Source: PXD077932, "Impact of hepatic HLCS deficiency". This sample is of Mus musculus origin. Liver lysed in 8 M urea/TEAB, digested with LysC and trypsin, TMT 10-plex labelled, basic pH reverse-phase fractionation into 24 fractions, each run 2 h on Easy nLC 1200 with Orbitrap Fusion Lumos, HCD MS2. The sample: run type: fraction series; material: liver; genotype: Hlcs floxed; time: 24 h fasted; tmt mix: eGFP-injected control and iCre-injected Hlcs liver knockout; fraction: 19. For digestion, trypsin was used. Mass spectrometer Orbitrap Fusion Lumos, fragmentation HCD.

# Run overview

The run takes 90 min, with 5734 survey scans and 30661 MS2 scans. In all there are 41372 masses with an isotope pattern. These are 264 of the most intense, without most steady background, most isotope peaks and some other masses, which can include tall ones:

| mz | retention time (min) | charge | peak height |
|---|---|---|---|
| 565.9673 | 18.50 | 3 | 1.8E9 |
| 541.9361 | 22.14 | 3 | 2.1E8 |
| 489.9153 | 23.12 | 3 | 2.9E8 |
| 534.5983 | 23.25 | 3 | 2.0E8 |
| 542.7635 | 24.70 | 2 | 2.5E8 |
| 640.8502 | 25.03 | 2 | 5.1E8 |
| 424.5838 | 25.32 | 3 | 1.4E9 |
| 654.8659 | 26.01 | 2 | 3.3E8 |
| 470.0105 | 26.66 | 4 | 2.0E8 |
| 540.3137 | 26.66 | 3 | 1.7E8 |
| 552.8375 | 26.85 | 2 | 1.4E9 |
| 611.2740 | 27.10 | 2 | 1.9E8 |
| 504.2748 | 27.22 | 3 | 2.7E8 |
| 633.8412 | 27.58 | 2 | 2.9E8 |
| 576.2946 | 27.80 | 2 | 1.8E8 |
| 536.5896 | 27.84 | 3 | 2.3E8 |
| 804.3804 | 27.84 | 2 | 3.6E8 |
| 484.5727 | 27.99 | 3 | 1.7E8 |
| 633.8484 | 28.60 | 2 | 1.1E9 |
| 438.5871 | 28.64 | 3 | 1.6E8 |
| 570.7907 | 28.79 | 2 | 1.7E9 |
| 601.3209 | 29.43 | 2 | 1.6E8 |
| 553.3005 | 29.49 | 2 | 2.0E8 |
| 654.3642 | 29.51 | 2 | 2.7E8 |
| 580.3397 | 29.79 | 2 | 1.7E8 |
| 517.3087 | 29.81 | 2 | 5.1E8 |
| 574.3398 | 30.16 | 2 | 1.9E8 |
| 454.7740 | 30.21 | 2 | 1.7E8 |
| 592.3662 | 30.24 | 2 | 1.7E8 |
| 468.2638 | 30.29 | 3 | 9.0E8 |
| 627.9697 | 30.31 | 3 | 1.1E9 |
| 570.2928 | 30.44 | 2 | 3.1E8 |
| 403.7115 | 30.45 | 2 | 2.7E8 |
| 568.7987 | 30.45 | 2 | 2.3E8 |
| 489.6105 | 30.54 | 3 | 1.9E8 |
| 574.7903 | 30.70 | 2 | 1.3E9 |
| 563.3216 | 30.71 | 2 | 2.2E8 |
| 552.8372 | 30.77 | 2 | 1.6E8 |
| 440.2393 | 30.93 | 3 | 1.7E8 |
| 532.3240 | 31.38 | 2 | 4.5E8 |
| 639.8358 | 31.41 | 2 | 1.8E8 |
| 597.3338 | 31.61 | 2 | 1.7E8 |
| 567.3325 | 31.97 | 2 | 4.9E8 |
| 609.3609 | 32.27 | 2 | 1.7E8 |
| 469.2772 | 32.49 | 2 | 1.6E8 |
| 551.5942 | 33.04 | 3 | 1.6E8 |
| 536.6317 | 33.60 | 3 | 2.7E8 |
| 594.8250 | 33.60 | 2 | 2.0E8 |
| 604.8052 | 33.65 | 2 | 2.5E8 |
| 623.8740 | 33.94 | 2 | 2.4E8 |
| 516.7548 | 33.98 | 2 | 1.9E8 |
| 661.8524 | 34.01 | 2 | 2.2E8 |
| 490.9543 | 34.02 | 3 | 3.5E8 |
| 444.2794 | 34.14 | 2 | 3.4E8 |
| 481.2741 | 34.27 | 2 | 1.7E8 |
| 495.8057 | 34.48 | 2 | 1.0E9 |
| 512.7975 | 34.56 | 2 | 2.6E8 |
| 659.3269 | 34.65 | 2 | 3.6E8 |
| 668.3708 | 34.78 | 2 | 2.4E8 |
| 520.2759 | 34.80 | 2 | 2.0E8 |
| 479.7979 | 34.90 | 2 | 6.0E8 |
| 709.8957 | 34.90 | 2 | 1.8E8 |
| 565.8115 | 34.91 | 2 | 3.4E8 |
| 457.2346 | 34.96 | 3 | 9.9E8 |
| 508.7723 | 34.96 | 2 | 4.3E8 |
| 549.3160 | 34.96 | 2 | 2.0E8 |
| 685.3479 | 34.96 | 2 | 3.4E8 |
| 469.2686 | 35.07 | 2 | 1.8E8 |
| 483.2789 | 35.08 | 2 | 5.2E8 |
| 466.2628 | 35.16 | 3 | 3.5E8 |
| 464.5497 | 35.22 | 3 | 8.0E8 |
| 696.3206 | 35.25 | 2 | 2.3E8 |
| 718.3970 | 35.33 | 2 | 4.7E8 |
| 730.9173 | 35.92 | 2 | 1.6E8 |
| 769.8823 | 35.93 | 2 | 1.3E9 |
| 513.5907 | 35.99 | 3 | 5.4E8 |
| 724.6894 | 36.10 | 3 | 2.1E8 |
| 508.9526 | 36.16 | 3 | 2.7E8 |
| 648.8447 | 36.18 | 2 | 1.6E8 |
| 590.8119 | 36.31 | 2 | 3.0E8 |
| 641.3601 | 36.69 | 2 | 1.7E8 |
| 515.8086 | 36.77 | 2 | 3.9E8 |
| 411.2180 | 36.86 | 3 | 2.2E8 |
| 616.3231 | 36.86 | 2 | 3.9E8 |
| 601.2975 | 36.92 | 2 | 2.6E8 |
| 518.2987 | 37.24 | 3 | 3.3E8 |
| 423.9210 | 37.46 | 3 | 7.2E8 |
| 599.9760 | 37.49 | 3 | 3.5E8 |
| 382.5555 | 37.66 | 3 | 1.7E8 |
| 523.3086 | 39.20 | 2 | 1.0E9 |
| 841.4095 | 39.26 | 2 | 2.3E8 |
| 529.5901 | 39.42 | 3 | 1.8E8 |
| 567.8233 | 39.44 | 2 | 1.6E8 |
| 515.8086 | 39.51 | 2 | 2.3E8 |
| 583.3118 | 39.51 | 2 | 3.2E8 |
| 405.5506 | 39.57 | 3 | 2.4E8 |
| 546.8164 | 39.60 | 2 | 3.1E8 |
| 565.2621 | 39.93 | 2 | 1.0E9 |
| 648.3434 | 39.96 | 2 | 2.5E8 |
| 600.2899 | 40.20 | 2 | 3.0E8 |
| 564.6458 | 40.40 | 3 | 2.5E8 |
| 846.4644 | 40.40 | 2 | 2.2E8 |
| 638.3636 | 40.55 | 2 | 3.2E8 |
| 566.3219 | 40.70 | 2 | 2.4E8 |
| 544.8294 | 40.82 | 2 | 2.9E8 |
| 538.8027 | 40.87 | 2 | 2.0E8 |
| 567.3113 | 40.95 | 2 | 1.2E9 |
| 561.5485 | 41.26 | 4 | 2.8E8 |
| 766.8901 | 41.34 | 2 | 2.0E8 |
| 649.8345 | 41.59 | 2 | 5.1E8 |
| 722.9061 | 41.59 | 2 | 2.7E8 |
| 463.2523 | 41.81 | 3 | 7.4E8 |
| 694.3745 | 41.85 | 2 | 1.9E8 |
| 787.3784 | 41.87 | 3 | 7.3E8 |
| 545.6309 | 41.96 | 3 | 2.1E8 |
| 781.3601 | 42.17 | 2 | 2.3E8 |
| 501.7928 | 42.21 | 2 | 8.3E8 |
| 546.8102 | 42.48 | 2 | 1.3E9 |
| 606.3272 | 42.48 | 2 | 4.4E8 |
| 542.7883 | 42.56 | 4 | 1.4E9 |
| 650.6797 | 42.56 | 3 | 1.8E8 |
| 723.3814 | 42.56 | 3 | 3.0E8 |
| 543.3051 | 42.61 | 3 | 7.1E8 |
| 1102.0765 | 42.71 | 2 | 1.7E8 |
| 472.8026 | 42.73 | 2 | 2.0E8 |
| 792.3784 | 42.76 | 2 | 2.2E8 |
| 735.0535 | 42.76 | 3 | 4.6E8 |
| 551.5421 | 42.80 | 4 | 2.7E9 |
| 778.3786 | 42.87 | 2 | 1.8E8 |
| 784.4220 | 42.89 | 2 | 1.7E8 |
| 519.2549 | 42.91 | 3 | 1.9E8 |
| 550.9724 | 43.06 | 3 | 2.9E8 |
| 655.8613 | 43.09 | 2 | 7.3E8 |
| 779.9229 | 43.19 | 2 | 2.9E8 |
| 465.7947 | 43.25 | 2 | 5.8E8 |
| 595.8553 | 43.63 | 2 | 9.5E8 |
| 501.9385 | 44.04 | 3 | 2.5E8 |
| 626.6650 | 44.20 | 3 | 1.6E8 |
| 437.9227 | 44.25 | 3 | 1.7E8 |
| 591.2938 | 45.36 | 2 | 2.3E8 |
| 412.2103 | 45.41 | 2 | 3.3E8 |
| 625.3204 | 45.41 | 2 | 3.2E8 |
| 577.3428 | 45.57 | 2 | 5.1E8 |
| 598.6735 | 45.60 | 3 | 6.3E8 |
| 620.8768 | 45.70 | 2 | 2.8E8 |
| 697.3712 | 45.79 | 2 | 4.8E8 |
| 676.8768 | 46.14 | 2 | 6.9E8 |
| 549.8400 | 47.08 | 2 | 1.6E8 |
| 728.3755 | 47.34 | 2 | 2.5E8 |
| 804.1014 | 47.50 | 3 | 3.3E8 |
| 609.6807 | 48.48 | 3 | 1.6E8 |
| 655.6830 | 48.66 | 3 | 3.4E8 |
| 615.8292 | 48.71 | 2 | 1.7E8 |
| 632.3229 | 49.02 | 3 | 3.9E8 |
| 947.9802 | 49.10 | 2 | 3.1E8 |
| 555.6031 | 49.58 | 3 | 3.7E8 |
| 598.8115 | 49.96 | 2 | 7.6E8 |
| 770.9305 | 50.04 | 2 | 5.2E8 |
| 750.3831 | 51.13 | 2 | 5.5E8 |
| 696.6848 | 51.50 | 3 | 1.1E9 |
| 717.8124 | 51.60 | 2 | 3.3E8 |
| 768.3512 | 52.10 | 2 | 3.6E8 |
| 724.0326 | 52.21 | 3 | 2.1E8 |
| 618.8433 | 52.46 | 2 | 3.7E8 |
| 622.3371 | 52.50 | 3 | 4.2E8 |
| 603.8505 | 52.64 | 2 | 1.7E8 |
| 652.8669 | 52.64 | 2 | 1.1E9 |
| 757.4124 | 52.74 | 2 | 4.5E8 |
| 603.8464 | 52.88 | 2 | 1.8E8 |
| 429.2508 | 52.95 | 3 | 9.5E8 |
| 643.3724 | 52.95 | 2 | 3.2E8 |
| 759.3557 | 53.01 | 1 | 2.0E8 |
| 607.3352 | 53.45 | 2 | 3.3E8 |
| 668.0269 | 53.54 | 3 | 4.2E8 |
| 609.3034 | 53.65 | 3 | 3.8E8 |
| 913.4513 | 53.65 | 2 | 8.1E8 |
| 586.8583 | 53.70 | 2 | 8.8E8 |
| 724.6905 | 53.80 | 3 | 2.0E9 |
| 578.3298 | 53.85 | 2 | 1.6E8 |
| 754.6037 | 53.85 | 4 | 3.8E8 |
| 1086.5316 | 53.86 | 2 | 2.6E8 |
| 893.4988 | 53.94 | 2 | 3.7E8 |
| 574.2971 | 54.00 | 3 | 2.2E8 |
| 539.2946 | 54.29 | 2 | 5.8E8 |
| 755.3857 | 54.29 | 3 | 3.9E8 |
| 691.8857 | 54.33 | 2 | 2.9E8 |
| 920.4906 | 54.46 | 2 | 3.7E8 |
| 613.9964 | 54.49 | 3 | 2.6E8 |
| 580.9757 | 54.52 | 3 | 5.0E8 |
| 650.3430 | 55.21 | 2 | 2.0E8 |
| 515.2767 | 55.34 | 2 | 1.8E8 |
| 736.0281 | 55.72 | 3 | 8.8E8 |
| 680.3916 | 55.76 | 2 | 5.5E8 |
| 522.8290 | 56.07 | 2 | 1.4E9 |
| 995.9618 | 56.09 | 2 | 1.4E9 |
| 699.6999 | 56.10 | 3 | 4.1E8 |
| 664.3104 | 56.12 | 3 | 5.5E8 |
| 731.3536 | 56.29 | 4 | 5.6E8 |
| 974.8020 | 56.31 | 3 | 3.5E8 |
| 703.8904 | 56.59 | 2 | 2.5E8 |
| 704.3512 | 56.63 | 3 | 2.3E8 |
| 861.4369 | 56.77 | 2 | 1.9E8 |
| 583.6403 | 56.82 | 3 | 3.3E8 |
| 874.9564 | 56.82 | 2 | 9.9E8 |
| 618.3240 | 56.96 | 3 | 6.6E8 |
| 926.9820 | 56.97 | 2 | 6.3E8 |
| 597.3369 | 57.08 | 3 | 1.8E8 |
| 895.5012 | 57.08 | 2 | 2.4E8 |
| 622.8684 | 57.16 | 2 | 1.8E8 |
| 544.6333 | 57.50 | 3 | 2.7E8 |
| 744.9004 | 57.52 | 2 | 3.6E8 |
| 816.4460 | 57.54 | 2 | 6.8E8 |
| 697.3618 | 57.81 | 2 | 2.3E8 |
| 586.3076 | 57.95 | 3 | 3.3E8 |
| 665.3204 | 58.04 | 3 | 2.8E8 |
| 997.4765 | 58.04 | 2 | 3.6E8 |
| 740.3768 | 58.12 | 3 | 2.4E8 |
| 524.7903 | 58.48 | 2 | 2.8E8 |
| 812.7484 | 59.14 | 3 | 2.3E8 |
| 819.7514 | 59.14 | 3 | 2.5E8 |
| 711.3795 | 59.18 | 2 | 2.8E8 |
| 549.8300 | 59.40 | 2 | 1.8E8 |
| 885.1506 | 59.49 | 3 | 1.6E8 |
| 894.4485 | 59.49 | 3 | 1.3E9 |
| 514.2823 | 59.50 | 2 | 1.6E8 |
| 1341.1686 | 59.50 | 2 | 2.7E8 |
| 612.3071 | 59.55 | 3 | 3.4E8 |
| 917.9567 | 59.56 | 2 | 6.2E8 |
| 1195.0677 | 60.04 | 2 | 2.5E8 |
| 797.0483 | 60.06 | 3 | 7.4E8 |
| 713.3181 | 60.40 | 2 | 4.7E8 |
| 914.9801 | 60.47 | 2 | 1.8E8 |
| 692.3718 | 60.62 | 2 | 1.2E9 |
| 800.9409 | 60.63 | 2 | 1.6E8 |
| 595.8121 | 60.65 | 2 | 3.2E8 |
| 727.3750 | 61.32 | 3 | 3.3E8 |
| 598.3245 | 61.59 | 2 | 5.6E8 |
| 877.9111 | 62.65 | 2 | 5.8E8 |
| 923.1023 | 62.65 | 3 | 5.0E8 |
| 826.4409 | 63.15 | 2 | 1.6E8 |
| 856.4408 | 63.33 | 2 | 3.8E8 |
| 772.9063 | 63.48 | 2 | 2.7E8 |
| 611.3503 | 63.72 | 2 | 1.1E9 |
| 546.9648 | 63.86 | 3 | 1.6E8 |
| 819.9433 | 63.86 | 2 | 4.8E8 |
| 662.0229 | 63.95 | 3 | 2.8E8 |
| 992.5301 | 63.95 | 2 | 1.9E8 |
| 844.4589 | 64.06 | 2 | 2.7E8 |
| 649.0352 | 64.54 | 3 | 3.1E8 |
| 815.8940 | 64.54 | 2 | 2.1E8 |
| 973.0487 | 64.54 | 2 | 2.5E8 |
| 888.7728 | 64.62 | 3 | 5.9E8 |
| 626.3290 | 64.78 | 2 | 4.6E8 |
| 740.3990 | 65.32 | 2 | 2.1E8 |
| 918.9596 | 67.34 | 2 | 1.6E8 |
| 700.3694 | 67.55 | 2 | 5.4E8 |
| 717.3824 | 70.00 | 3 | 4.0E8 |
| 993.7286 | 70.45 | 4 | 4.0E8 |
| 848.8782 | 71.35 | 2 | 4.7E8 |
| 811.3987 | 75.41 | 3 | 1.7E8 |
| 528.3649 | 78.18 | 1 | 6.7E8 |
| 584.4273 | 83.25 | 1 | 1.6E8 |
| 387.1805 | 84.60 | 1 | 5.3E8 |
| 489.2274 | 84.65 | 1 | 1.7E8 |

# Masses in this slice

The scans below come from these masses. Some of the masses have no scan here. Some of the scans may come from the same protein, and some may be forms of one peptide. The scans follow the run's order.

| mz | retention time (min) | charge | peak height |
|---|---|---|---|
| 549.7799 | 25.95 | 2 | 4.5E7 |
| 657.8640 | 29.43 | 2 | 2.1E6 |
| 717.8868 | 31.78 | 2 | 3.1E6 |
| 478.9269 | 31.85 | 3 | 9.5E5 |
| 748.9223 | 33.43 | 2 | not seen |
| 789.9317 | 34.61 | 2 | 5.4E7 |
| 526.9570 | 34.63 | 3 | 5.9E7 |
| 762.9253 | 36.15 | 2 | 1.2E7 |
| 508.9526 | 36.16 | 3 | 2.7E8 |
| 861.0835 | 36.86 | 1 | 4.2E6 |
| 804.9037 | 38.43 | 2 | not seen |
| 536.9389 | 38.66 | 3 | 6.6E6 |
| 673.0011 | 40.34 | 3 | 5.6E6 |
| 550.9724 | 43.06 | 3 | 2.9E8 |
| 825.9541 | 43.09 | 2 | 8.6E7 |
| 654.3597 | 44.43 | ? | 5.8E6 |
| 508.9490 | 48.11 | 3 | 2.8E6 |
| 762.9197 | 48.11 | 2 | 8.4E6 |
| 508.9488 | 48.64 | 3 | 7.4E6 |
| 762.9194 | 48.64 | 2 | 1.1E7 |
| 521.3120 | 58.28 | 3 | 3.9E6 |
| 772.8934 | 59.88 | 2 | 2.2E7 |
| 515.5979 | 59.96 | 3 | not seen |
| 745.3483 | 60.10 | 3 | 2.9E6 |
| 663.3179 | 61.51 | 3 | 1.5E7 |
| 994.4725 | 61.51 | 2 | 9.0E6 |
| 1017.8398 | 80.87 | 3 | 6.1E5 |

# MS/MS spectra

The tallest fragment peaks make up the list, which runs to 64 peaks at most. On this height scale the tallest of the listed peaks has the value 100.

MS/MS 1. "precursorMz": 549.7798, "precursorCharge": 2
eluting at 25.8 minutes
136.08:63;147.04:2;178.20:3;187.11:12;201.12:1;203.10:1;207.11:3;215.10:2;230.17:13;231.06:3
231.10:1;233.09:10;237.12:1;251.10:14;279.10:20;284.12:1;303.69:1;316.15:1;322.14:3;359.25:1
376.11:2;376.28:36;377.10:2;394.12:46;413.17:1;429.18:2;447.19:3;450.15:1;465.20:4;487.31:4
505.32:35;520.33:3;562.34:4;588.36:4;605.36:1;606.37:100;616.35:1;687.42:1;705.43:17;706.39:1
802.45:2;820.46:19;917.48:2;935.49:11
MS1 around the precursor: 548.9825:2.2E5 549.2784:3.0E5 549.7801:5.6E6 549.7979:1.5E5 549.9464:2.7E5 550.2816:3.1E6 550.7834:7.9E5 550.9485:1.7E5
Suggested sequence: YDDVTEK[TMT6plex], probability 99%
From: B-cell receptor-associated protein 31 (Bcap31, Q61335)
Fragment ions:
606.37 y_3
136.08 immonium Y
394.12 b_3
376.28 y_1
505.32 y_2
279.10 b_2
820.46 y_5
705.43 y_4
251.10 a_2
230.17 whole tag
187.11 internal-DV-CO
935.49 y_6
487.31 y_2-H2O
588.36 y_3-H2O
231.06 internal-DD
215.10 internal-DV
802.45 y_5-H2O
917.48 y_6-H2O
376.11 b_3-H2O
203.10 internal-TE-CO
687.42 y_4-H2O
316.15 internal-DVT
231.10 internal-TE
359.25 y_1-NH3
201.12 internal-VT

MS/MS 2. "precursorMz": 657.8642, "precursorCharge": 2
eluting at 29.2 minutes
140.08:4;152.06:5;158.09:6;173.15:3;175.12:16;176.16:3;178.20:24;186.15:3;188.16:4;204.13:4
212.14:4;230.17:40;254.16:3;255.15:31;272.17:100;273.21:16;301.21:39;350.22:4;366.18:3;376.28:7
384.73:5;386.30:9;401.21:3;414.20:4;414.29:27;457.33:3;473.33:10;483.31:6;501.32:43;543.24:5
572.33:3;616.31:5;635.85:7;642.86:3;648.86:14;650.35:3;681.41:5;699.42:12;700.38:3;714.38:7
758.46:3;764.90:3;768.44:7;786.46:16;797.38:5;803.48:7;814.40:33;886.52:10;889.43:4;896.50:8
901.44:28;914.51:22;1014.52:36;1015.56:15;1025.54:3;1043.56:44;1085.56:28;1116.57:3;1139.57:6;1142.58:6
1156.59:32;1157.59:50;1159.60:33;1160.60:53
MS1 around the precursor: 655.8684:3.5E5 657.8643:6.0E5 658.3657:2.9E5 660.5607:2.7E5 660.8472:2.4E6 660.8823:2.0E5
Suggested sequence: [TMT6plex]-ALSPTSQEPR, probability 99%
From: Opioid growth factor receptor (Ogfr, Q99PG2)
Fragment ions:
272.17 y_2
1043.56 b_8
501.32 b_3
230.17 whole tag
301.21 b_1
1014.52 y_9
814.40 y_7
255.15 y_2-NH3
901.44 y_8
414.29 b_2
914.51 b_7
273.21 a_1
175.12 y_1
786.46 b_6
1015.56 a_8
648.86 precursor-H2O 2+
699.42 b_5
886.52 a_7
473.33 a_3
386.30 a_2
896.50 b_7-H2O
768.44 b_6-H2O
158.09 y_1-NH3
483.31 b_3-H2O
616.31 y_5
543.24 internal-PTSQE
797.38 y_7-NH3
681.41 b_5-H2O
414.20 internal-PTSQ
758.46 a_6
1025.54 b_8-H2O
401.21 y_3
254.16 y_2-H2O

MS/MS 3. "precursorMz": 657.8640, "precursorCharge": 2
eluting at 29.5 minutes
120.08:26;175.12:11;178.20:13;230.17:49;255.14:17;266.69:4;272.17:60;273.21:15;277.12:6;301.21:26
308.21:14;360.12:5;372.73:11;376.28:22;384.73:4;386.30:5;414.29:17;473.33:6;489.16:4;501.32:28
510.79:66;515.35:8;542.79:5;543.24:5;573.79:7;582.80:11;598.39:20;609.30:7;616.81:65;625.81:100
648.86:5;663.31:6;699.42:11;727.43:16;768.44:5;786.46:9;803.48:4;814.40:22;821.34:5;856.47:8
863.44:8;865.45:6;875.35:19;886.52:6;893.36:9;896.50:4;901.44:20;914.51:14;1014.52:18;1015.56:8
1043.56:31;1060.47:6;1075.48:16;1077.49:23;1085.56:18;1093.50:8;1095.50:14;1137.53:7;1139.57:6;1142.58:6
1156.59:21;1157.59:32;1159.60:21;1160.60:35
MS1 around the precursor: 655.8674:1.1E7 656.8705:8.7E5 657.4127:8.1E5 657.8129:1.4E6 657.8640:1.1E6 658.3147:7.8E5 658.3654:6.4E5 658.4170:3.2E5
Same precursor as scan 2 and at about the same time. The peaks in common include that scan's b_6, b_7, b_8, y_1, y_2, y_7, y_8 and y_9.
Suggested sequence: [TMT6plex]-ALSPTSQEPR, probability 99%
From: Opioid growth factor receptor (Ogfr, Q99PG2)
Fragment ions:
272.17 y_2
230.17 whole tag
1043.56 b_8
501.32 b_3
301.21 b_1
814.40 y_7
901.44 y_8
1014.52 y_9
414.29 b_2
255.14 y_2-NH3
273.21 a_1
914.51 b_7
175.12 y_1
699.42 b_5
786.46 b_6
1015.56 a_8
473.33 a_3
886.52 a_7
648.86 precursor-H2O 2+
386.30 a_2
543.24 internal-PTSQE
768.44 b_6-H2O
896.50 b_7-H2O

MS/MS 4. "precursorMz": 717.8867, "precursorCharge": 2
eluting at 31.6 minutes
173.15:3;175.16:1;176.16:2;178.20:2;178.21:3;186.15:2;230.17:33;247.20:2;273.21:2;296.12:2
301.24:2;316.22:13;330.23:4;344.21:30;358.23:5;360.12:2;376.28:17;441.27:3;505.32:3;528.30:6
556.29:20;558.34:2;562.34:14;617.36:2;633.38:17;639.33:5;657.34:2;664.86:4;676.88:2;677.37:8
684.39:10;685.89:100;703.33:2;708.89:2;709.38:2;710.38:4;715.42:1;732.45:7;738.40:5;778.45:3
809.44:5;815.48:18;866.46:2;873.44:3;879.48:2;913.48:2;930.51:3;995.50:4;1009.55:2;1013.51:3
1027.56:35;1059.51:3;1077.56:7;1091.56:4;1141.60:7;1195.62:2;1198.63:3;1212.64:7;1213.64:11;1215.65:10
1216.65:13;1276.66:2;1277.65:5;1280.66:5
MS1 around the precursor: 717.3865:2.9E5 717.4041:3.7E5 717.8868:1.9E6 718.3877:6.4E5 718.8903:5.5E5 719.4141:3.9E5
Suggested sequence: [TMT6plex]-NPDM[Oxidation]VAGEK[TMT6plex], probability 99%
From: Eukaryotic translation initiation factor 2 subunit 2 (Eif2s2, Q99L45)
Fragment ions:
685.89 precursor-CH4SO 2+
1027.56 y_8-CH4SO
230.17 whole tag
344.21 b_1
556.29 b_3
815.48 y_6-CH4SO
633.38 y_4
376.28 y_1
562.34 y_3
316.22 a_1
732.45 y_5
528.30 a_3
809.44 b_6-CH4SO
738.40 b_5-CH4SO
639.33 b_4-CH4SO
1091.56 y_8
995.50 b_8-CH4SO
505.32 y_2
930.51 y_7-CH4SO
441.27 b_2
873.44 b_6
360.12 internal-PDM[Oxidation]
879.48 y_6
709.38 precursor-H2O 2+ isotope
703.33 b_4
866.46 b_7-CH4SO
708.89 precursor-H2O 2+
715.42 y_5-NH3

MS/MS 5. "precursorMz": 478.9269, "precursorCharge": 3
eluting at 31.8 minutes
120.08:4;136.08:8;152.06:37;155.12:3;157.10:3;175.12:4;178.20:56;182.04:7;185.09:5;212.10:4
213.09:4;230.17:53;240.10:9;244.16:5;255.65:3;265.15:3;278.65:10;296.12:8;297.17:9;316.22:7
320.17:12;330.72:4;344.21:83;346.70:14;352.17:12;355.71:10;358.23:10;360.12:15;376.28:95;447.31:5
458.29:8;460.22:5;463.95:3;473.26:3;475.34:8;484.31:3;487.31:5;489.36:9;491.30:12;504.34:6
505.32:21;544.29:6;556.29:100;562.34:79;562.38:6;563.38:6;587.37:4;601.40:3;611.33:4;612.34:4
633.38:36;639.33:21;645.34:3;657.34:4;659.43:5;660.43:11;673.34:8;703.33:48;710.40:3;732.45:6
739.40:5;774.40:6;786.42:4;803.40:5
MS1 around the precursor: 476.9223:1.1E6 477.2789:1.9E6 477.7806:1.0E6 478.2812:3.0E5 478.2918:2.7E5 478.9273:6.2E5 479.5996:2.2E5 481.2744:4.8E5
Same neutral mass as scan 4, in a different charge state and at about the same time. Shared peaks include that scan's b_1, b_3, b_4, y_1, y_2, y_3, y_4 and y_5.
Suggested sequence: [TMT6plex]-NPDM[Oxidation]VAGEK[TMT6plex], probability 99%
From: Eukaryotic translation initiation factor 2 subunit 2 (Eif2s2, Q99L45)
Fragment ions:
556.29 b_3
376.28 y_1
344.21 b_1
562.34 y_3
230.17 whole tag
703.33 b_4
633.38 y_4
639.33 b_4-CH4SO
505.32 y_2
360.12 internal-PDM[Oxidation]
316.22 a_1
732.45 y_5
244.16 y_2-H2O 2+
185.09 internal-PD-CO
487.31 y_2-H2O
213.09 internal-PD

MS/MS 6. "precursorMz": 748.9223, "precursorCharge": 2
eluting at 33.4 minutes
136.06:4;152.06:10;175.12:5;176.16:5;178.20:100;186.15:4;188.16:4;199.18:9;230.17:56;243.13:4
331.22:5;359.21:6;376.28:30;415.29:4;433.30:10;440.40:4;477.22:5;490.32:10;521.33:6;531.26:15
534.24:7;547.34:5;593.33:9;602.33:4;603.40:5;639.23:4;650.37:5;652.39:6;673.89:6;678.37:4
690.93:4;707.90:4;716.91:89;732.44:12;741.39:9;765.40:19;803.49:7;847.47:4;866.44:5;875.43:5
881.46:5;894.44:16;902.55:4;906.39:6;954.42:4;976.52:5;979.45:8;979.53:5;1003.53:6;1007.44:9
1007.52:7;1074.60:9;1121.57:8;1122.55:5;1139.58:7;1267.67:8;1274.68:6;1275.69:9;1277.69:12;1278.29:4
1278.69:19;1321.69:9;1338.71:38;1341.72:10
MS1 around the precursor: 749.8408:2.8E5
Suggested sequence: K[TMT6plex]YEDEINK[TMT6plex], probability 90% / [TMT6plex]-KYEDEINK[TMT6plex], probability 10%
These differ only in where the modification sits.
From: Keratin, type II cytoskeletal 1 (KRT1, P04264, Homo sapiens) (or a close relative), a common contaminant
Fragment ions (first sequence):
230.17 whole tag
376.28 y_1
765.40 b_4
894.44 b_5
732.44 y_4
490.32 y_2
1121.57 b_7
1139.58 y_7
1007.52 b_6
521.33 b_2
1122.55 y_7-NH3
979.53 a_6
650.37 b_3
976.52 y_6
866.44 a_5
603.40 y_3
847.47 y_5

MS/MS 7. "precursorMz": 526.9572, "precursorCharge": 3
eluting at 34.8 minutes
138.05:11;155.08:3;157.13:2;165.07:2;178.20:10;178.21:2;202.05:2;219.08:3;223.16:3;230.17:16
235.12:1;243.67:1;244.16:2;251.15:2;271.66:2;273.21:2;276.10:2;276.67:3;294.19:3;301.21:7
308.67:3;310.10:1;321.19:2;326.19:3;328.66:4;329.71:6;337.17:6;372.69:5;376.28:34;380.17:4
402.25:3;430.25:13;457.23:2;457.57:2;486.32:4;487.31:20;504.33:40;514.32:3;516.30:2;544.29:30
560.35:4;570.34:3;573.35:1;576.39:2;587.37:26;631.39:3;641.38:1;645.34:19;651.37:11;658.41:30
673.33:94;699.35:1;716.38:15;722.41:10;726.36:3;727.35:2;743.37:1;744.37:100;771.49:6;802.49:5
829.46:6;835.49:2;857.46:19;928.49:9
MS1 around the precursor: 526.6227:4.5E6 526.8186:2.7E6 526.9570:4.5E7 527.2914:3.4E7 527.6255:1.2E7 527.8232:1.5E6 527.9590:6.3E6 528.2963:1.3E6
Suggested sequence: [TMT6plex]-AENEALAM[Oxidation]QK[TMT6plex], probability 99%
From: B-cell receptor-associated protein 31 (Bcap31, Q61335)
Fragment ions:
744.37 b_5
673.33 b_4
504.33 y_2
376.28 y_1
658.41 y_4-CH4SO
544.29 b_3
587.37 y_3-CH4SO
487.31 y_2-NH3
857.46 b_6
645.34 a_4
230.17 whole tag
716.38 a_5
430.25 b_2
651.37 y_3
722.41 y_4
928.49 b_7
301.21 b_1
771.49 y_5-CH4SO
829.46 a_6
486.32 y_2-H2O
726.36 b_5-H2O
294.19 y_3-CH4SO 2+
326.19 y_3 2+
219.08 internal-AM[Oxidation]
402.25 a_2
516.30 a_3
273.21 a_1
276.10 internal-M[Oxidation]Q
244.16 y_2-NH3 2+
727.35 b_5-NH3
835.49 y_5

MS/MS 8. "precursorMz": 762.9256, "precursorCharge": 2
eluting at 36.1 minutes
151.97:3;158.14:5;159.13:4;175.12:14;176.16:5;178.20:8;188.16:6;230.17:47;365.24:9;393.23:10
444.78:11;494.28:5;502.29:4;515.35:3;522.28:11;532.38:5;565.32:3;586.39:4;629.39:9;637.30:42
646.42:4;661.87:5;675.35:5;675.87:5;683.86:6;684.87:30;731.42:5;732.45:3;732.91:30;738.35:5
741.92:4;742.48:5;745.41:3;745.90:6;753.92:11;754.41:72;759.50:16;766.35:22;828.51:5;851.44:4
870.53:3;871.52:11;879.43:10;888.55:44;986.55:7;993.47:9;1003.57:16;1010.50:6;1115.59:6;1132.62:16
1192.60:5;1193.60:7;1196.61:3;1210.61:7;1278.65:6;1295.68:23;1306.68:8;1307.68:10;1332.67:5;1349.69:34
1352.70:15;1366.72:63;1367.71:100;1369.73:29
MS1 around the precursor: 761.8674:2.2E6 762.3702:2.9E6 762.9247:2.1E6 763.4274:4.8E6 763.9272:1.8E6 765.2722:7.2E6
Suggested sequence: [TMT6plex]-YEDEINK[TMT6plex]R, probability 99%
From: Keratin, type II cytoskeletal 1 (KRT1, P04264, Homo sapiens) (or a close relative), a common contaminant
Fragment ions:
754.41 precursor-NH3 2+
230.17 whole tag
888.55 y_5
637.30 b_3
766.35 b_4
759.50 y_4
1132.62 y_7
1003.57 y_6
175.12 y_1
753.92 precursor-H2O 2+
444.78 y_5 2+
522.28 b_2
871.52 y_5-NH3
393.23 b_1
879.43 b_5
365.24 a_1
993.47 b_6
629.39 y_3-NH3
986.55 y_6-NH3
1115.59 y_7-NH3
675.87 b_7 2+
742.48 y_4-NH3
494.28 a_2
738.35 a_4
532.38 y_2
502.29 y_6 2+
646.42 y_3
851.44 a_5
515.35 y_2-NH3
870.53 y_5-H2O

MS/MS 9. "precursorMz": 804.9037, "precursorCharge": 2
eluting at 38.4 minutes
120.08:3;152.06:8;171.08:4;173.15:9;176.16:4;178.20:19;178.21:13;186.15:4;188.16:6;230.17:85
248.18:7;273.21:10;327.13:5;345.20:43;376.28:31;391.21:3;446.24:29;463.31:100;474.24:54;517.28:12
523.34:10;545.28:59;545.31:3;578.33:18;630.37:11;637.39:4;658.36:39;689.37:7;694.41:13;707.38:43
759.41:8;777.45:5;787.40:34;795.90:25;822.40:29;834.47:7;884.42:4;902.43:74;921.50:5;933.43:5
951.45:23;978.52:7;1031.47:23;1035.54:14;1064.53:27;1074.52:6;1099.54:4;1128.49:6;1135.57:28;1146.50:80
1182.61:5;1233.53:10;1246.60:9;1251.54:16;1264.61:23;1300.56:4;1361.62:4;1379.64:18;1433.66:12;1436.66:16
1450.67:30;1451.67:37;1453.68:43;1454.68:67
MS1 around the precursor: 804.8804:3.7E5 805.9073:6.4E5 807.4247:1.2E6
Suggested sequence: [TMT6plex]-DEALEDEDSK[TMT6plex], probability 99%
From: Eukaryotic translation initiation factor 2 subunit 2 (Eif2s2, Q99L45)
Fragment ions:
463.31 y_2
230.17 whole tag
1146.50 b_8
902.43 b_6
545.28 b_3
474.24 b_2
345.20 b_1
707.38 y_4
658.36 b_4
787.40 b_5
376.28 y_1
822.40 y_5
446.24 a_2
1135.57 y_8
1064.53 y_7
795.90 precursor-H2O 2+
1031.47 b_7
951.45 y_6
1264.61 y_9
578.33 y_3
517.28 a_3
630.37 a_4
1233.53 b_9
1246.60 y_9-H2O
759.41 a_5
689.37 y_4-H2O
1128.49 b_8-H2O
933.43 y_6-H2O
884.42 b_6-H2O

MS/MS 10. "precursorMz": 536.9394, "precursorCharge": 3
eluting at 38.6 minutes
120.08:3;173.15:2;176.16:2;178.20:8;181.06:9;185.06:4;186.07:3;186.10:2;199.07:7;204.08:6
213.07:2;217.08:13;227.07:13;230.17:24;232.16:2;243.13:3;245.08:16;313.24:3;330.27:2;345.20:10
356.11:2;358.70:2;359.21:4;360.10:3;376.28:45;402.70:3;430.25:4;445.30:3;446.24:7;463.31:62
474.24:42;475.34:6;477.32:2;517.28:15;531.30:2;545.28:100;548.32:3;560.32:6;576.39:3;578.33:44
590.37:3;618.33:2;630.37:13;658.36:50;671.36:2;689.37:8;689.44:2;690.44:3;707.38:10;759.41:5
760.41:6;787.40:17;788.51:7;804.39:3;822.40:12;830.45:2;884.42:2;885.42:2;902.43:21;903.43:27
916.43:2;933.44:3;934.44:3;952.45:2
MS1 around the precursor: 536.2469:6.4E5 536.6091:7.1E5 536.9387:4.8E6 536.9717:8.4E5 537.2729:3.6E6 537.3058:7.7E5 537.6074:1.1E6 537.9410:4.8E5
The same neutral mass as scan 9, in a different charge state and at about the same time. Recurring here: scan 9's b_4, b_5, b_6, y_1, y_2, y_3, y_4 and y_5.
Suggested sequence: [TMT6plex]-DEALEDEDSK[TMT6plex], probability 99%
From: Eukaryotic translation initiation factor 2 subunit 2 (Eif2s2, Q99L45)
Fragment ions:
545.28 b_3
463.31 y_2
658.36 b_4
376.28 y_1
578.33 y_3
474.24 b_2
230.17 whole tag
902.43 b_6
787.40 b_5
245.08 internal-ED
517.28 a_3
630.37 a_4
217.08 internal-ED-CO
227.07 internal-ED-H2O
822.40 y_5
345.20 b_1
707.38 y_4
689.37 y_4-H2O
446.24 a_2
560.32 y_3-H2O
759.41 a_5
804.39 y_5-H2O
243.13 internal-LE
445.30 y_2-H2O
402.70 y_5-H2O 2+
360.10 internal-DED
933.44 y_6-H2O
232.16 y_2 2+
884.42 b_6-H2O

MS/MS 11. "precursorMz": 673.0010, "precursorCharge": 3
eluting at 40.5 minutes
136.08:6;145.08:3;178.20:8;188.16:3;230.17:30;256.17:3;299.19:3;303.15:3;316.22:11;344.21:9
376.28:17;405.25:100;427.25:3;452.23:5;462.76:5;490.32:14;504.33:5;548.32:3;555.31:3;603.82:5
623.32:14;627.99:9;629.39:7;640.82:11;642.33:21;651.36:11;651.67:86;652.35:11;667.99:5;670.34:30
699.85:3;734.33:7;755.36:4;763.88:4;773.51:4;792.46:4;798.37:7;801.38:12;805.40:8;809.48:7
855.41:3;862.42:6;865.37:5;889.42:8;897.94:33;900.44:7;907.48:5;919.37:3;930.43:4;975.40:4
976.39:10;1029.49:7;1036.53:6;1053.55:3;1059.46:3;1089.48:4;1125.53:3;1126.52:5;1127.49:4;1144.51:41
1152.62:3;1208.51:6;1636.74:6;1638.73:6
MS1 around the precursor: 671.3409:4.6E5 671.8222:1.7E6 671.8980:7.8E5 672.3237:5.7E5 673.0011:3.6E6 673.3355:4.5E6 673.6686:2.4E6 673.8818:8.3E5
Suggested sequence: [TMT6plex]-NM[Oxidation]QDMVEDYRNK[TMT6plex], probability 99%
From: Keratin, type II cytoskeletal 1 (KRT1, P04264, Homo sapiens) (or a close relative), a common contaminant
Fragment ions:
405.25 y_4 2+
651.67 precursor-CH4SO 3+
1144.51 b_8-CH4SO
670.34 b_4-CH4SO
230.17 whole tag
642.33 y_8 2+
376.28 y_1
490.32 y_2
801.38 b_5-CH4SO
316.22 a_1
344.21 b_1
809.48 y_4
900.44 b_6-CH4SO
629.39 y_3-NH3
734.33 b_4
1029.49 b_7-CH4SO
1036.53 y_6-NH3
136.08 immonium Y
1208.51 b_8
462.76 y_5 2+
907.48 y_5-NH3
865.37 b_5
763.88 y_10 2+
792.46 y_4-NH3
755.36 y_10-NH3 2+
555.31 b_3-CH4SO
427.25 b_2-CH4SO
1152.62 y_7
699.85 y_9 2+
1053.55 y_6

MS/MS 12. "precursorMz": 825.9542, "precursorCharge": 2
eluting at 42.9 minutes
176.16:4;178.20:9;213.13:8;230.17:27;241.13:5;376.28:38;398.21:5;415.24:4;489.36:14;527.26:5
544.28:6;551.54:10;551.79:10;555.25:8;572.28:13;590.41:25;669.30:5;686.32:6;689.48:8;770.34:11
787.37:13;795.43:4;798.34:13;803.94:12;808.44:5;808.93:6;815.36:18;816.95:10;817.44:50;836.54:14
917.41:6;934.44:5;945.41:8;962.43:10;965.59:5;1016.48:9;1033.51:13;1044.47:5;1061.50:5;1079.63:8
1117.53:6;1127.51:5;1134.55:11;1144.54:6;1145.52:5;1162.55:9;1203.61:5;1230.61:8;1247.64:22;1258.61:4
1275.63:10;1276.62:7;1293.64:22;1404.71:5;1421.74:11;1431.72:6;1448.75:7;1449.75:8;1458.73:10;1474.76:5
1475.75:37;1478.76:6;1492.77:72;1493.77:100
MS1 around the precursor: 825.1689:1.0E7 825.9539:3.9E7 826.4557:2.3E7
Suggested sequence: RTNAENEFVTIK[TMT6plex], probability 99%
From: Keratin, type II cytoskeletal 1 (KRT1, P04264, Homo sapiens) (or a close relative), a common contaminant
Fragment ions:
817.44 precursor-NH3 2+
376.28 y_1
230.17 whole tag
590.41 y_3
1247.64 a_11
815.36 b_7
489.36 y_2
836.54 y_5
1033.51 a_9
787.37 a_7
798.34 b_7-NH3
572.28 b_5
1134.55 a_10
1275.63 b_11
962.43 b_8
816.95 precursor-H2O 2+
1162.55 b_10
555.25 b_5-NH3
689.48 y_4
945.41 b_8-NH3
1079.63 y_7
544.28 a_5
1144.54 b_10-H2O
686.32 b_6
1044.47 b_9-NH3
669.30 b_6-NH3
934.44 a_8
1145.52 b_10-NH3
241.13 b_2-NH3
1061.50 b_9
965.59 y_6
1258.61 b_11-NH3

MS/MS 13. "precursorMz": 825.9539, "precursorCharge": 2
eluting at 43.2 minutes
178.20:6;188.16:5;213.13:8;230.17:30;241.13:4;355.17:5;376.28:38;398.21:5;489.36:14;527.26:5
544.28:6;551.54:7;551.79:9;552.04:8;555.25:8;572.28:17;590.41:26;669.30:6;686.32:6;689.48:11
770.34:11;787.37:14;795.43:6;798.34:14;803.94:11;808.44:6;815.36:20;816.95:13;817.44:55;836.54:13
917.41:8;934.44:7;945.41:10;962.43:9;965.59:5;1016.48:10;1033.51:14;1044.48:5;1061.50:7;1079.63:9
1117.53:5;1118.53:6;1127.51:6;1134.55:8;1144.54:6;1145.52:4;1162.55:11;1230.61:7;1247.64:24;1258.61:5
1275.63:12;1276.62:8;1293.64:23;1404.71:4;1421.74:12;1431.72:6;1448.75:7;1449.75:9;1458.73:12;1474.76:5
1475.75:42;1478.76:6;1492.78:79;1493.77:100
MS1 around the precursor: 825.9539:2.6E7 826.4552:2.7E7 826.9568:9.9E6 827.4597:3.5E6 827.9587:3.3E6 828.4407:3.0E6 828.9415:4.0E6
The same precursor as scan 12 and at about the same time. Shared peaks include that scan's b_11, y_1, y_2, y_3, y_4, y_5, y_6 and y_7.
Suggested sequence: RTNAENEFVTIK[TMT6plex], probability 99%
From: Keratin, type II cytoskeletal 1 (KRT1, P04264, Homo sapiens) (or a close relative), a common contaminant
Fragment ions:
817.44 precursor-NH3 2+
376.28 y_1
230.17 whole tag
590.41 y_3
1247.64 a_11
815.36 b_7
572.28 b_5
1033.51 a_9
489.36 y_2
787.37 a_7
798.34 b_7-NH3
836.54 y_5
816.95 precursor-H2O 2+
1275.63 b_11
689.48 y_4
1162.55 b_10
945.41 b_8-NH3
962.43 b_8
1079.63 y_7
555.25 b_5-NH3
1134.55 a_10
934.44 a_8
1061.50 b_9
686.32 b_6
544.28 a_5
1144.54 b_10-H2O
669.30 b_6-NH3
965.59 y_6
355.17 b_3-NH3
1044.48 b_9-NH3
1258.61 b_11-NH3
1145.52 b_10-NH3
241.13 b_2-NH3

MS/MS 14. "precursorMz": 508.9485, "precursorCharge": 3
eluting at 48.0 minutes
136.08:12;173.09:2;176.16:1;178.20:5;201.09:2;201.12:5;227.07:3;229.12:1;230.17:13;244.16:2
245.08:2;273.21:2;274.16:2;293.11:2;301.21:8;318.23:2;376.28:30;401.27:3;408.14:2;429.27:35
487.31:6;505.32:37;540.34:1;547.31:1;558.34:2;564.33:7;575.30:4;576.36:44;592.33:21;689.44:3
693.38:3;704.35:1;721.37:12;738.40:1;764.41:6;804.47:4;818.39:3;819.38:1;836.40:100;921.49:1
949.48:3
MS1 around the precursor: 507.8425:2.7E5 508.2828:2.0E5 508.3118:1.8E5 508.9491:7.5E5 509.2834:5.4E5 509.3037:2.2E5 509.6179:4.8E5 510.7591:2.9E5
Suggested sequence: [TMT6plex]-AQYEDIAQ[Deamidated]K[TMT6plex], probability 99%
From: Keratin, type II cytoskeletal 1 (KRT1, P04264, Homo sapiens) (or a close relative), a common contaminant
Fragment ions:
836.40 b_5
576.36 y_3
505.32 y_2
429.27 b_2
376.28 y_1
592.33 b_3
230.17 whole tag
721.37 b_4
136.08 immonium Y
301.21 b_1
564.33 a_3
487.31 y_2-H2O
201.12 internal-DI-CO
804.47 y_5
575.30 b_3-NH3
689.44 y_4
401.27 a_2
949.48 b_6
693.38 a_4
818.39 b_5-H2O
227.07 internal-ED-H2O
173.09 internal-AQ[Deamidated]-CO
273.21 a_1
245.08 internal-ED
293.11 internal-YE
408.14 internal-YED
558.34 y_3-H2O
201.09 internal-AQ[Deamidated]
704.35 b_4-NH3
819.38 b_5-NH3
921.49 a_6
229.12 internal-DI

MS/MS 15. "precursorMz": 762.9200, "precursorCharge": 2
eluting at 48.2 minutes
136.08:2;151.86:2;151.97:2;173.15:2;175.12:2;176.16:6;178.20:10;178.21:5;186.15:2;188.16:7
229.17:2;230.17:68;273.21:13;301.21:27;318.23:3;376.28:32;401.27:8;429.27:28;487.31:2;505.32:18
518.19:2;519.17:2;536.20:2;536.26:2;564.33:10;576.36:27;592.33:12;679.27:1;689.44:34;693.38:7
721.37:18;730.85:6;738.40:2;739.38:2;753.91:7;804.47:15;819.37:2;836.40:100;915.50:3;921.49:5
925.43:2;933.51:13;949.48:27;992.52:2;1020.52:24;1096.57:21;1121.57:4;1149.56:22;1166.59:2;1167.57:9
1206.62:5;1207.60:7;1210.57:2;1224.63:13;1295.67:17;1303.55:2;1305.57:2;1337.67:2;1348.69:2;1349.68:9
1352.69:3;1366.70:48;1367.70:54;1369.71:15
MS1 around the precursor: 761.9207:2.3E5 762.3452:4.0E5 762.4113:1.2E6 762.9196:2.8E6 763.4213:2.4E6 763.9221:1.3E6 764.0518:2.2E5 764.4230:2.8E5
Same neutral mass as scan 14, in a different charge state and at about the same time. The peaks in common include scan 14's b_4, b_5, b_6, y_1, y_2, y_3, y_4 and y_5.
Suggested sequence: [TMT6plex]-AQYEDIAQ[Deamidated]K[TMT6plex], probability 99%
From: Keratin, type II cytoskeletal 1 (KRT1, P04264, Homo sapiens) (or a close relative), a common contaminant
Fragment ions:
836.40 b_5
230.17 whole tag
689.44 y_4
376.28 y_1
429.27 b_2
576.36 y_3
949.48 b_6
301.21 b_1
1020.52 b_7
1149.56 b_8
1096.57 y_7
505.32 y_2
721.37 b_4
804.47 y_5
933.51 y_6
1224.63 y_8
273.21 a_1
592.33 b_3
564.33 a_3
401.27 a_2
753.91 precursor-H2O 2+
693.38 a_4
1207.60 y_8-NH3
921.49 a_6
1206.62 y_8-H2O
1121.57 a_8
915.50 y_6-H2O
136.08 immonium Y
819.37 b_5-NH3
992.52 a_7
536.20 internal-QYED
487.31 y_2-H2O

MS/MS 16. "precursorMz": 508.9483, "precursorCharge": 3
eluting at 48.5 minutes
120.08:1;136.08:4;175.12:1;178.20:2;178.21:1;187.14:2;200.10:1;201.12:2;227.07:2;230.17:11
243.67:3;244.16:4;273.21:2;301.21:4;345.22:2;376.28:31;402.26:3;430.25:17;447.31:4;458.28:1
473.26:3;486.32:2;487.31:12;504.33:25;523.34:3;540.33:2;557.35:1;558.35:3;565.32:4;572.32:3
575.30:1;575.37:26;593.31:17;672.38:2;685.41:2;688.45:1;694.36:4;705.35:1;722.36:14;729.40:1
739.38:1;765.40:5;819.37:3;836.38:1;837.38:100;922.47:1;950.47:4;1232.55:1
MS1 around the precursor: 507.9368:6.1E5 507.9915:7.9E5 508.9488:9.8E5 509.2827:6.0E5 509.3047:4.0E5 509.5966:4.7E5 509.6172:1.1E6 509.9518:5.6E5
Suggested sequence: [TMT6plex]-AQ[Deamidated]YEDIAQK[TMT6plex], probability 99%
From: Keratin, type II cytoskeletal 1 (KRT1, P04264, Homo sapiens) (or a close relative), a common contaminant
Fragment ions:
837.38 b_5
376.28 y_1
575.37 y_3
504.33 y_2
430.25 b_2
593.31 b_3
722.36 b_4
487.31 y_2-NH3
230.17 whole tag
565.32 a_3
950.47 b_6
136.08 immonium Y
301.21 b_1
694.36 a_4
244.16 y_2-NH3 2+
558.35 y_3-NH3
819.37 b_5-H2O
402.26 a_2
486.32 y_2-H2O
273.21 a_1
922.47 a_6
575.30 b_3-H2O
688.45 y_4
200.10 internal-AQ

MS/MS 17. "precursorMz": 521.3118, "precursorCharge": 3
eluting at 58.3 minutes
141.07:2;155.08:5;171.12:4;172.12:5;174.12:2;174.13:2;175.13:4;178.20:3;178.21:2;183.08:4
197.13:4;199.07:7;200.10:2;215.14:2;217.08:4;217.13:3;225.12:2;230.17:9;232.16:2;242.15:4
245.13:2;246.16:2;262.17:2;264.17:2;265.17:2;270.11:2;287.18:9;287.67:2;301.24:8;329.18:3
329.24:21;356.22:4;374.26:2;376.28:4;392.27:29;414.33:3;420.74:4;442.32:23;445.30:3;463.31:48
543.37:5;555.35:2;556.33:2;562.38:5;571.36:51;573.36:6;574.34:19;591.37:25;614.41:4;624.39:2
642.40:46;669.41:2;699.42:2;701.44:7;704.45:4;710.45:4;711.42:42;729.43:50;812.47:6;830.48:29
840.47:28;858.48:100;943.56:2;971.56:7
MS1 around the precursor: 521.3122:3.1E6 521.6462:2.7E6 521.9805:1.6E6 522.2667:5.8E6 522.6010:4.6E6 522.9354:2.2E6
Suggested sequence: not identified

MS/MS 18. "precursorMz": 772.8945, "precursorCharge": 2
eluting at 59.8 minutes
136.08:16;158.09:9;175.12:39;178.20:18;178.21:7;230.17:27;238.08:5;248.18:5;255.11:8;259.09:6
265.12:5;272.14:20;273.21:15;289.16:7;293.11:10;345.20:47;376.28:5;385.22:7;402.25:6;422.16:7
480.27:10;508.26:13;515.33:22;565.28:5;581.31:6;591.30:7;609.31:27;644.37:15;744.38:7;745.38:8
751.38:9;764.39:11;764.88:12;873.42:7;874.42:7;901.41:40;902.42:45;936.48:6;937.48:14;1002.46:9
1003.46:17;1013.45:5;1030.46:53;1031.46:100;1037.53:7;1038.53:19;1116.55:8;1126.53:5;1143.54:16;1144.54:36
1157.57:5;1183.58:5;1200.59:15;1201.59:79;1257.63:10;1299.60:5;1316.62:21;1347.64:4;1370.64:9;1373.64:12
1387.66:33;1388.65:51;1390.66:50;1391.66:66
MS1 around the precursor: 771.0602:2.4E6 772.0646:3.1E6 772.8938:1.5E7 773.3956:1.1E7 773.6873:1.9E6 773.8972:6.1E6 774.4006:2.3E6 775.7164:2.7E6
Suggested sequence: [TMT6plex]-DYTYEELLNR, probability 99%
From: Eukaryotic translation initiation factor 2 subunit 2 (Eif2s2, Q99L45)
Fragment ions:
1030.46 b_6
345.20 b_1
902.42 b_5 isotope
901.41 b_5
175.12 y_1
230.17 whole tag
609.31 b_3
515.33 y_4
272.14 y_2-NH3
136.08 immonium Y
1143.54 b_7
1200.59 y_9
644.37 y_5
508.26 b_2
480.27 a_2
1002.46 a_6
158.09 y_1-NH3
874.42 a_5 isotope
1037.53 y_8
289.16 y_2
385.22 y_3-NH3
591.30 b_3-H2O
873.42 a_5
422.16 internal-YEE
581.31 a_3
936.48 y_7
402.25 y_3

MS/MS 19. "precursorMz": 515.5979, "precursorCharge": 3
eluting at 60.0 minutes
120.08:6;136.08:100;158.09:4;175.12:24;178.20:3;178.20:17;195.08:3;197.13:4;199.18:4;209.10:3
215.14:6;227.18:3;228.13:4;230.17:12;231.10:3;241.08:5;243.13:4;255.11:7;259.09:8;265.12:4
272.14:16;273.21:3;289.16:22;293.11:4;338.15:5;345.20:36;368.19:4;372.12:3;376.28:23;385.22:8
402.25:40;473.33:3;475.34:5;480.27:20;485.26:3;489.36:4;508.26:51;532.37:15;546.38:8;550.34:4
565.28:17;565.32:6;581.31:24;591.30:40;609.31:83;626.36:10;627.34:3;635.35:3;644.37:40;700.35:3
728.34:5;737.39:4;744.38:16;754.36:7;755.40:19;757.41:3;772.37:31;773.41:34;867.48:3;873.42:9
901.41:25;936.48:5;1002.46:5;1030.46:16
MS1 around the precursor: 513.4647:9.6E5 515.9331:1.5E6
The same neutral mass as scan 18, at another charge and at about the same time. Recurring here: scan 18's b_3, b_5, b_6, y_1, y_2, y_3, y_5 and y_7.
Suggested sequence: [TMT6plex]-DYTYEELLNR, probability 99%
From: Eukaryotic translation initiation factor 2 subunit 2 (Eif2s2, Q99L45)
Fragment ions:
136.08 immonium Y
609.31 b_3
508.26 b_2
402.25 y_3
644.37 y_5
591.30 b_3-H2O
345.20 b_1
773.41 y_6
772.37 b_4
901.41 b_5
581.31 a_3
175.12 y_1
289.16 y_2
480.27 a_2
755.40 y_6-H2O
1030.46 b_6
272.14 y_2-NH3
744.38 a_4
230.17 whole tag
626.36 y_5-H2O
873.42 a_5
259.09 internal-EE
385.22 y_3-NH3
754.36 b_4-H2O
215.14 internal-EL-CO
1002.46 a_6
241.08 internal-EE-H2O
936.48 y_7
158.09 y_1-NH3
228.13 internal-LN
293.11 internal-YE
199.18 internal-LL-CO
265.12 internal-YT
243.13 internal-EL
227.18 internal-LL
485.26 internal-EELL
627.34 y_5-NH3
231.10 internal-EE-CO

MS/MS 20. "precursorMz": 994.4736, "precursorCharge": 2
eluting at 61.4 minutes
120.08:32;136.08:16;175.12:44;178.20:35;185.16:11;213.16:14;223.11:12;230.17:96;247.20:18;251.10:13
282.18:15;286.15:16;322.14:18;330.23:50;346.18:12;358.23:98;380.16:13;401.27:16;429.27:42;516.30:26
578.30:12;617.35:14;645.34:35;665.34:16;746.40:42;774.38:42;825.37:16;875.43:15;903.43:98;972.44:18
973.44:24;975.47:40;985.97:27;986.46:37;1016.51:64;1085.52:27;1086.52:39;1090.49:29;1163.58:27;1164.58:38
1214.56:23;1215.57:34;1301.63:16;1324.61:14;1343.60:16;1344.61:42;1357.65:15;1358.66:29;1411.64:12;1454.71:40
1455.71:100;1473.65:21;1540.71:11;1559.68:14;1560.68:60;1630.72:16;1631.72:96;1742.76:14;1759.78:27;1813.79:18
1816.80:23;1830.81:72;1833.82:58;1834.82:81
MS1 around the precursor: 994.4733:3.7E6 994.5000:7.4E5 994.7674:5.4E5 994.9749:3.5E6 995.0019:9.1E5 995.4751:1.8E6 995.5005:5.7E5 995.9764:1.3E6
Suggested sequence: [TMT6plex]-QASEEELFC[Carbamidomethyl]SFQQR, probability 99%
From: Probable imidazolonepropionase (Amdhd1, Q9DBA8)
Fragment ions:
358.23 b_1
903.43 b_6
230.17 whole tag
1016.51 b_7
330.23 a_1
175.12 y_1
774.38 b_5
429.27 b_2
1164.58 b_8 isotope
645.34 b_4
1215.57 y_9 isotope
120.08 immonium F
985.97 precursor-NH3 2+
1163.58 b_8
1085.52 y_8
516.30 b_3
1214.56 y_9
972.44 y_7
665.34 y_5
825.37 y_6
401.27 a_2
1630.72 y_13
286.15 y_2-NH3
1343.60 y_10
875.43 a_6
617.35 a_4
1559.68 y_12
578.30 y_4

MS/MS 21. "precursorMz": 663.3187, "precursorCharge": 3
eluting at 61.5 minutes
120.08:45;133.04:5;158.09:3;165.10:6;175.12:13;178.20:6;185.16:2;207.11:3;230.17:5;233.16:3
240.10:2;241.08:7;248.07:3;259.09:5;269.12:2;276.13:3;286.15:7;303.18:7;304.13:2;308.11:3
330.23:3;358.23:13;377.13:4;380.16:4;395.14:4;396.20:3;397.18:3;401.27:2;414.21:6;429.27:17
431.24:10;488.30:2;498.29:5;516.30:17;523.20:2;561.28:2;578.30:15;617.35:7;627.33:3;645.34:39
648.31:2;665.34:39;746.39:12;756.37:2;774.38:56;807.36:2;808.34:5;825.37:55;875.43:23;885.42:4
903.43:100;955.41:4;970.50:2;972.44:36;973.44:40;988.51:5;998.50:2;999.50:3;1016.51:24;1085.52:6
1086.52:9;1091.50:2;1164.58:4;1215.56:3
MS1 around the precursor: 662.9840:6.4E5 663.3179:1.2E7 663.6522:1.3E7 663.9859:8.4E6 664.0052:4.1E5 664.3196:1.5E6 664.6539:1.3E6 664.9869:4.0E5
Same neutral mass as scan 20, in a different charge state and at about the same time. The peaks in common include that scan's b_6, b_7, y_1, y_4, y_5, y_6, y_7 and y_8.
Suggested sequence: [TMT6plex]-QASEEELFC[Carbamidomethyl]SFQQR, probability 99%
From: Probable imidazolonepropionase (Amdhd1, Q9DBA8)
Fragment ions:
903.43 b_6
774.38 b_5
825.37 y_6
120.08 immonium F
973.44 y_7 isotope
665.34 y_5
645.34 b_4
972.44 y_7
1016.51 b_7
875.43 a_6
516.30 b_3
429.27 b_2
578.30 y_4
358.23 b_1
175.12 y_1
746.39 a_5
431.24 y_3
617.35 a_4
303.18 y_2
241.08 internal-EE-H2O
286.15 y_2-NH3
1085.52 y_8
414.21 y_3-NH3
259.09 internal-EE
808.34 y_6-NH3
133.04 immonium C(cam)
498.29 b_3-H2O
230.17 whole tag
988.51 a_7
885.42 b_6-H2O
377.13 internal-FC[Carbamidomethyl]S-H2O
955.41 y_7-NH3
395.14 internal-FC[Carbamidomethyl]S
627.33 b_4-H2O
158.09 y_1-NH3
330.23 a_1
248.07 internal-C[Carbamidomethyl]S
276.13 internal-FQ
308.11 internal-FC[Carbamidomethyl]
488.30 a_3
561.28 y_4-NH3
401.27 a_2
648.31 y_5-NH3
756.37 b_5-H2O
807.36 y_6-H2O
523.20 internal-C[Carbamidomethyl]SFQ
998.50 b_7-H2O

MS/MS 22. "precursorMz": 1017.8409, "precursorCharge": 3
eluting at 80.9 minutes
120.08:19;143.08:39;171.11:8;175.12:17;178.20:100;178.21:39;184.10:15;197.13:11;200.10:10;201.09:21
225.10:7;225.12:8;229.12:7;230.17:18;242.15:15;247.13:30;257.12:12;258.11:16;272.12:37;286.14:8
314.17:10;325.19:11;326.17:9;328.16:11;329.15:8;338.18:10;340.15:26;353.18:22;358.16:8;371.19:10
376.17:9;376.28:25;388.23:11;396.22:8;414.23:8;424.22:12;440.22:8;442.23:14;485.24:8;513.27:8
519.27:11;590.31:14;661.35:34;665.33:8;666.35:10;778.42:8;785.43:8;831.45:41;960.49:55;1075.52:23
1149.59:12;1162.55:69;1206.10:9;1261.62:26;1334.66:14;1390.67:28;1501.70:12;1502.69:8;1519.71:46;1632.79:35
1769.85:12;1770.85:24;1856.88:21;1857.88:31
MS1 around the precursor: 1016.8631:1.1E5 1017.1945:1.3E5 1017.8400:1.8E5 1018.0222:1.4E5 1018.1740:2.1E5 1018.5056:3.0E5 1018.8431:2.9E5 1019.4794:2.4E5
Suggested sequence: AAELGAELGAQAISHLEEVSDEGIAAMAAAR, probability 99%
From: Probable imidazolonepropionase (Amdhd1, Q9DBA8)
Fragment ions:
1162.55 y_12
960.49 y_10
1519.71 y_15
831.45 y_9
143.08 b_2
272.12 b_3
1632.79 y_16
661.35 y_7
1857.88 y_18 isotope
1390.67 y_14
1261.62 y_13
340.15 internal-EEV-H2O
1770.85 y_17 isotope
1075.52 y_11
201.09 internal-AE
1856.88 y_18
175.12 y_1
258.11 internal-GAE
242.15 internal-LGA
590.31 y_6
442.23 b_5
424.22 b_5-H2O
257.12 internal-GAQ
1501.70 y_15-H2O
1769.85 y_17
328.16 internal-GAQA
388.23 y_4
519.27 y_5
200.10 internal-AQ
338.18 internal-ISH
371.19 internal-AELG
314.17 internal-AEL
1502.69 y_15-NH3
358.16 internal-EEV
171.11 internal-LG
513.27 b_6
414.23 a_5
225.10 internal-SH
229.12 internal-EV

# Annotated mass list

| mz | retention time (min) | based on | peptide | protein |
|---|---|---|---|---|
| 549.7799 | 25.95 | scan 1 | YDDVTEK[TMT6plex] | Bcap31 |
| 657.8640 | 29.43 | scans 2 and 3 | [TMT6plex]-ALSPTSQEPR | Ogfr |
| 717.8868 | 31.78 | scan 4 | [TMT6plex]-NPDM[Oxidation]VAGEK[TMT6plex] | Eif2s2 |
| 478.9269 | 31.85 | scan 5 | [TMT6plex]-NPDM[Oxidation]VAGEK[TMT6plex] | Eif2s2 |
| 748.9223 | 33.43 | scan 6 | K[TMT6plex]YEDEINK[TMT6plex] (site uncertain) | KRT1 of Homo sapiens (or a close relative), a contaminant |
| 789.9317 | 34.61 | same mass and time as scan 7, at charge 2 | [TMT6plex]-AENEALAM[Oxidation]QK[TMT6plex] | Bcap31 |
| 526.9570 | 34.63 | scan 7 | [TMT6plex]-AENEALAM[Oxidation]QK[TMT6plex] | Bcap31 |
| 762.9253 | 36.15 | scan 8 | [TMT6plex]-YEDEINK[TMT6plex]R | KRT1 of Homo sapiens (or a close relative), a contaminant |
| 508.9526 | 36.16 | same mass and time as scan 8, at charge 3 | [TMT6plex]-YEDEINK[TMT6plex]R | KRT1 of Homo sapiens (or a close relative), a contaminant |
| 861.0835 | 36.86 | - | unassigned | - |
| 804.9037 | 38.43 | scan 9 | [TMT6plex]-DEALEDEDSK[TMT6plex] | Eif2s2 |
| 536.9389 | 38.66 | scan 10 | [TMT6plex]-DEALEDEDSK[TMT6plex] | Eif2s2 |
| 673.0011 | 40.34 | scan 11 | [TMT6plex]-NM[Oxidation]QDMVEDYRNK[TMT6plex] | KRT1 of Homo sapiens (or a close relative), a contaminant |
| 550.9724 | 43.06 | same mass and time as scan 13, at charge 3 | RTNAENEFVTIK[TMT6plex] | KRT1 of Homo sapiens (or a close relative), a contaminant |
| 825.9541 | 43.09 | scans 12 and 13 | RTNAENEFVTIK[TMT6plex] | KRT1 of Homo sapiens (or a close relative), a contaminant |
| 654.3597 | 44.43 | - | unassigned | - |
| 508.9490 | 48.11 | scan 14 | [TMT6plex]-AQYEDIAQ[Deamidated]K[TMT6plex] | KRT1 of Homo sapiens (or a close relative), a contaminant |
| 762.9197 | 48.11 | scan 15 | [TMT6plex]-AQYEDIAQ[Deamidated]K[TMT6plex] | KRT1 of Homo sapiens (or a close relative), a contaminant |
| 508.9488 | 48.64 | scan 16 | [TMT6plex]-AQ[Deamidated]YEDIAQK[TMT6plex] | KRT1 of Homo sapiens (or a close relative), a contaminant |
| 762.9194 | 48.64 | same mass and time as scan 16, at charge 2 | [TMT6plex]-AQ[Deamidated]YEDIAQK[TMT6plex] | KRT1 of Homo sapiens (or a close relative), a contaminant |
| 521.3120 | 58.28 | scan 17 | unassigned | - |
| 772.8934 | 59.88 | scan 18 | [TMT6plex]-DYTYEELLNR | Eif2s2 |
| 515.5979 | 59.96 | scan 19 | [TMT6plex]-DYTYEELLNR | Eif2s2 |
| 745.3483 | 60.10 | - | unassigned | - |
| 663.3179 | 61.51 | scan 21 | [TMT6plex]-QASEEELFC[Carbamidomethyl]SFQQR | Amdhd1 |
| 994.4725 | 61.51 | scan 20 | [TMT6plex]-QASEEELFC[Carbamidomethyl]SFQQR | Amdhd1 |
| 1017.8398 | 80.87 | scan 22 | AAELGAELGAQAISHLEEVSDEGIAAMAAAR | Amdhd1 |

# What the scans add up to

- Scans 1 and 7: 2 peptides of B-cell receptor-associated protein 31 (Bcap31, Q61335). These scans cover residues 73-79 and 204-213 of its 245 residues.
- Scans 4, 5, 9, 10, 18 and 19: 3 peptides of Eukaryotic translation initiation factor 2 subunit 2 (Eif2s2, Q99L45). These scans cover residues 143-152, 171-180 and 189-197 of its 331 residues.
- Scans 6, 8, 11, 12, 13, 14, 15 and 16: 5 peptides of Keratin, type II cytoskeletal 1 (KRT1, P04264, Homo sapiens), a common contaminant. These scans cover residues 258-288 and 356-364 of its 644 residues. 2 of the peptides could also come from a close relative.
- Scans 20, 21 and 22: 2 peptides of Probable imidazolonepropionase (Amdhd1, Q9DBA8). These scans cover residues 128-141 and 269-299 of its 426 residues.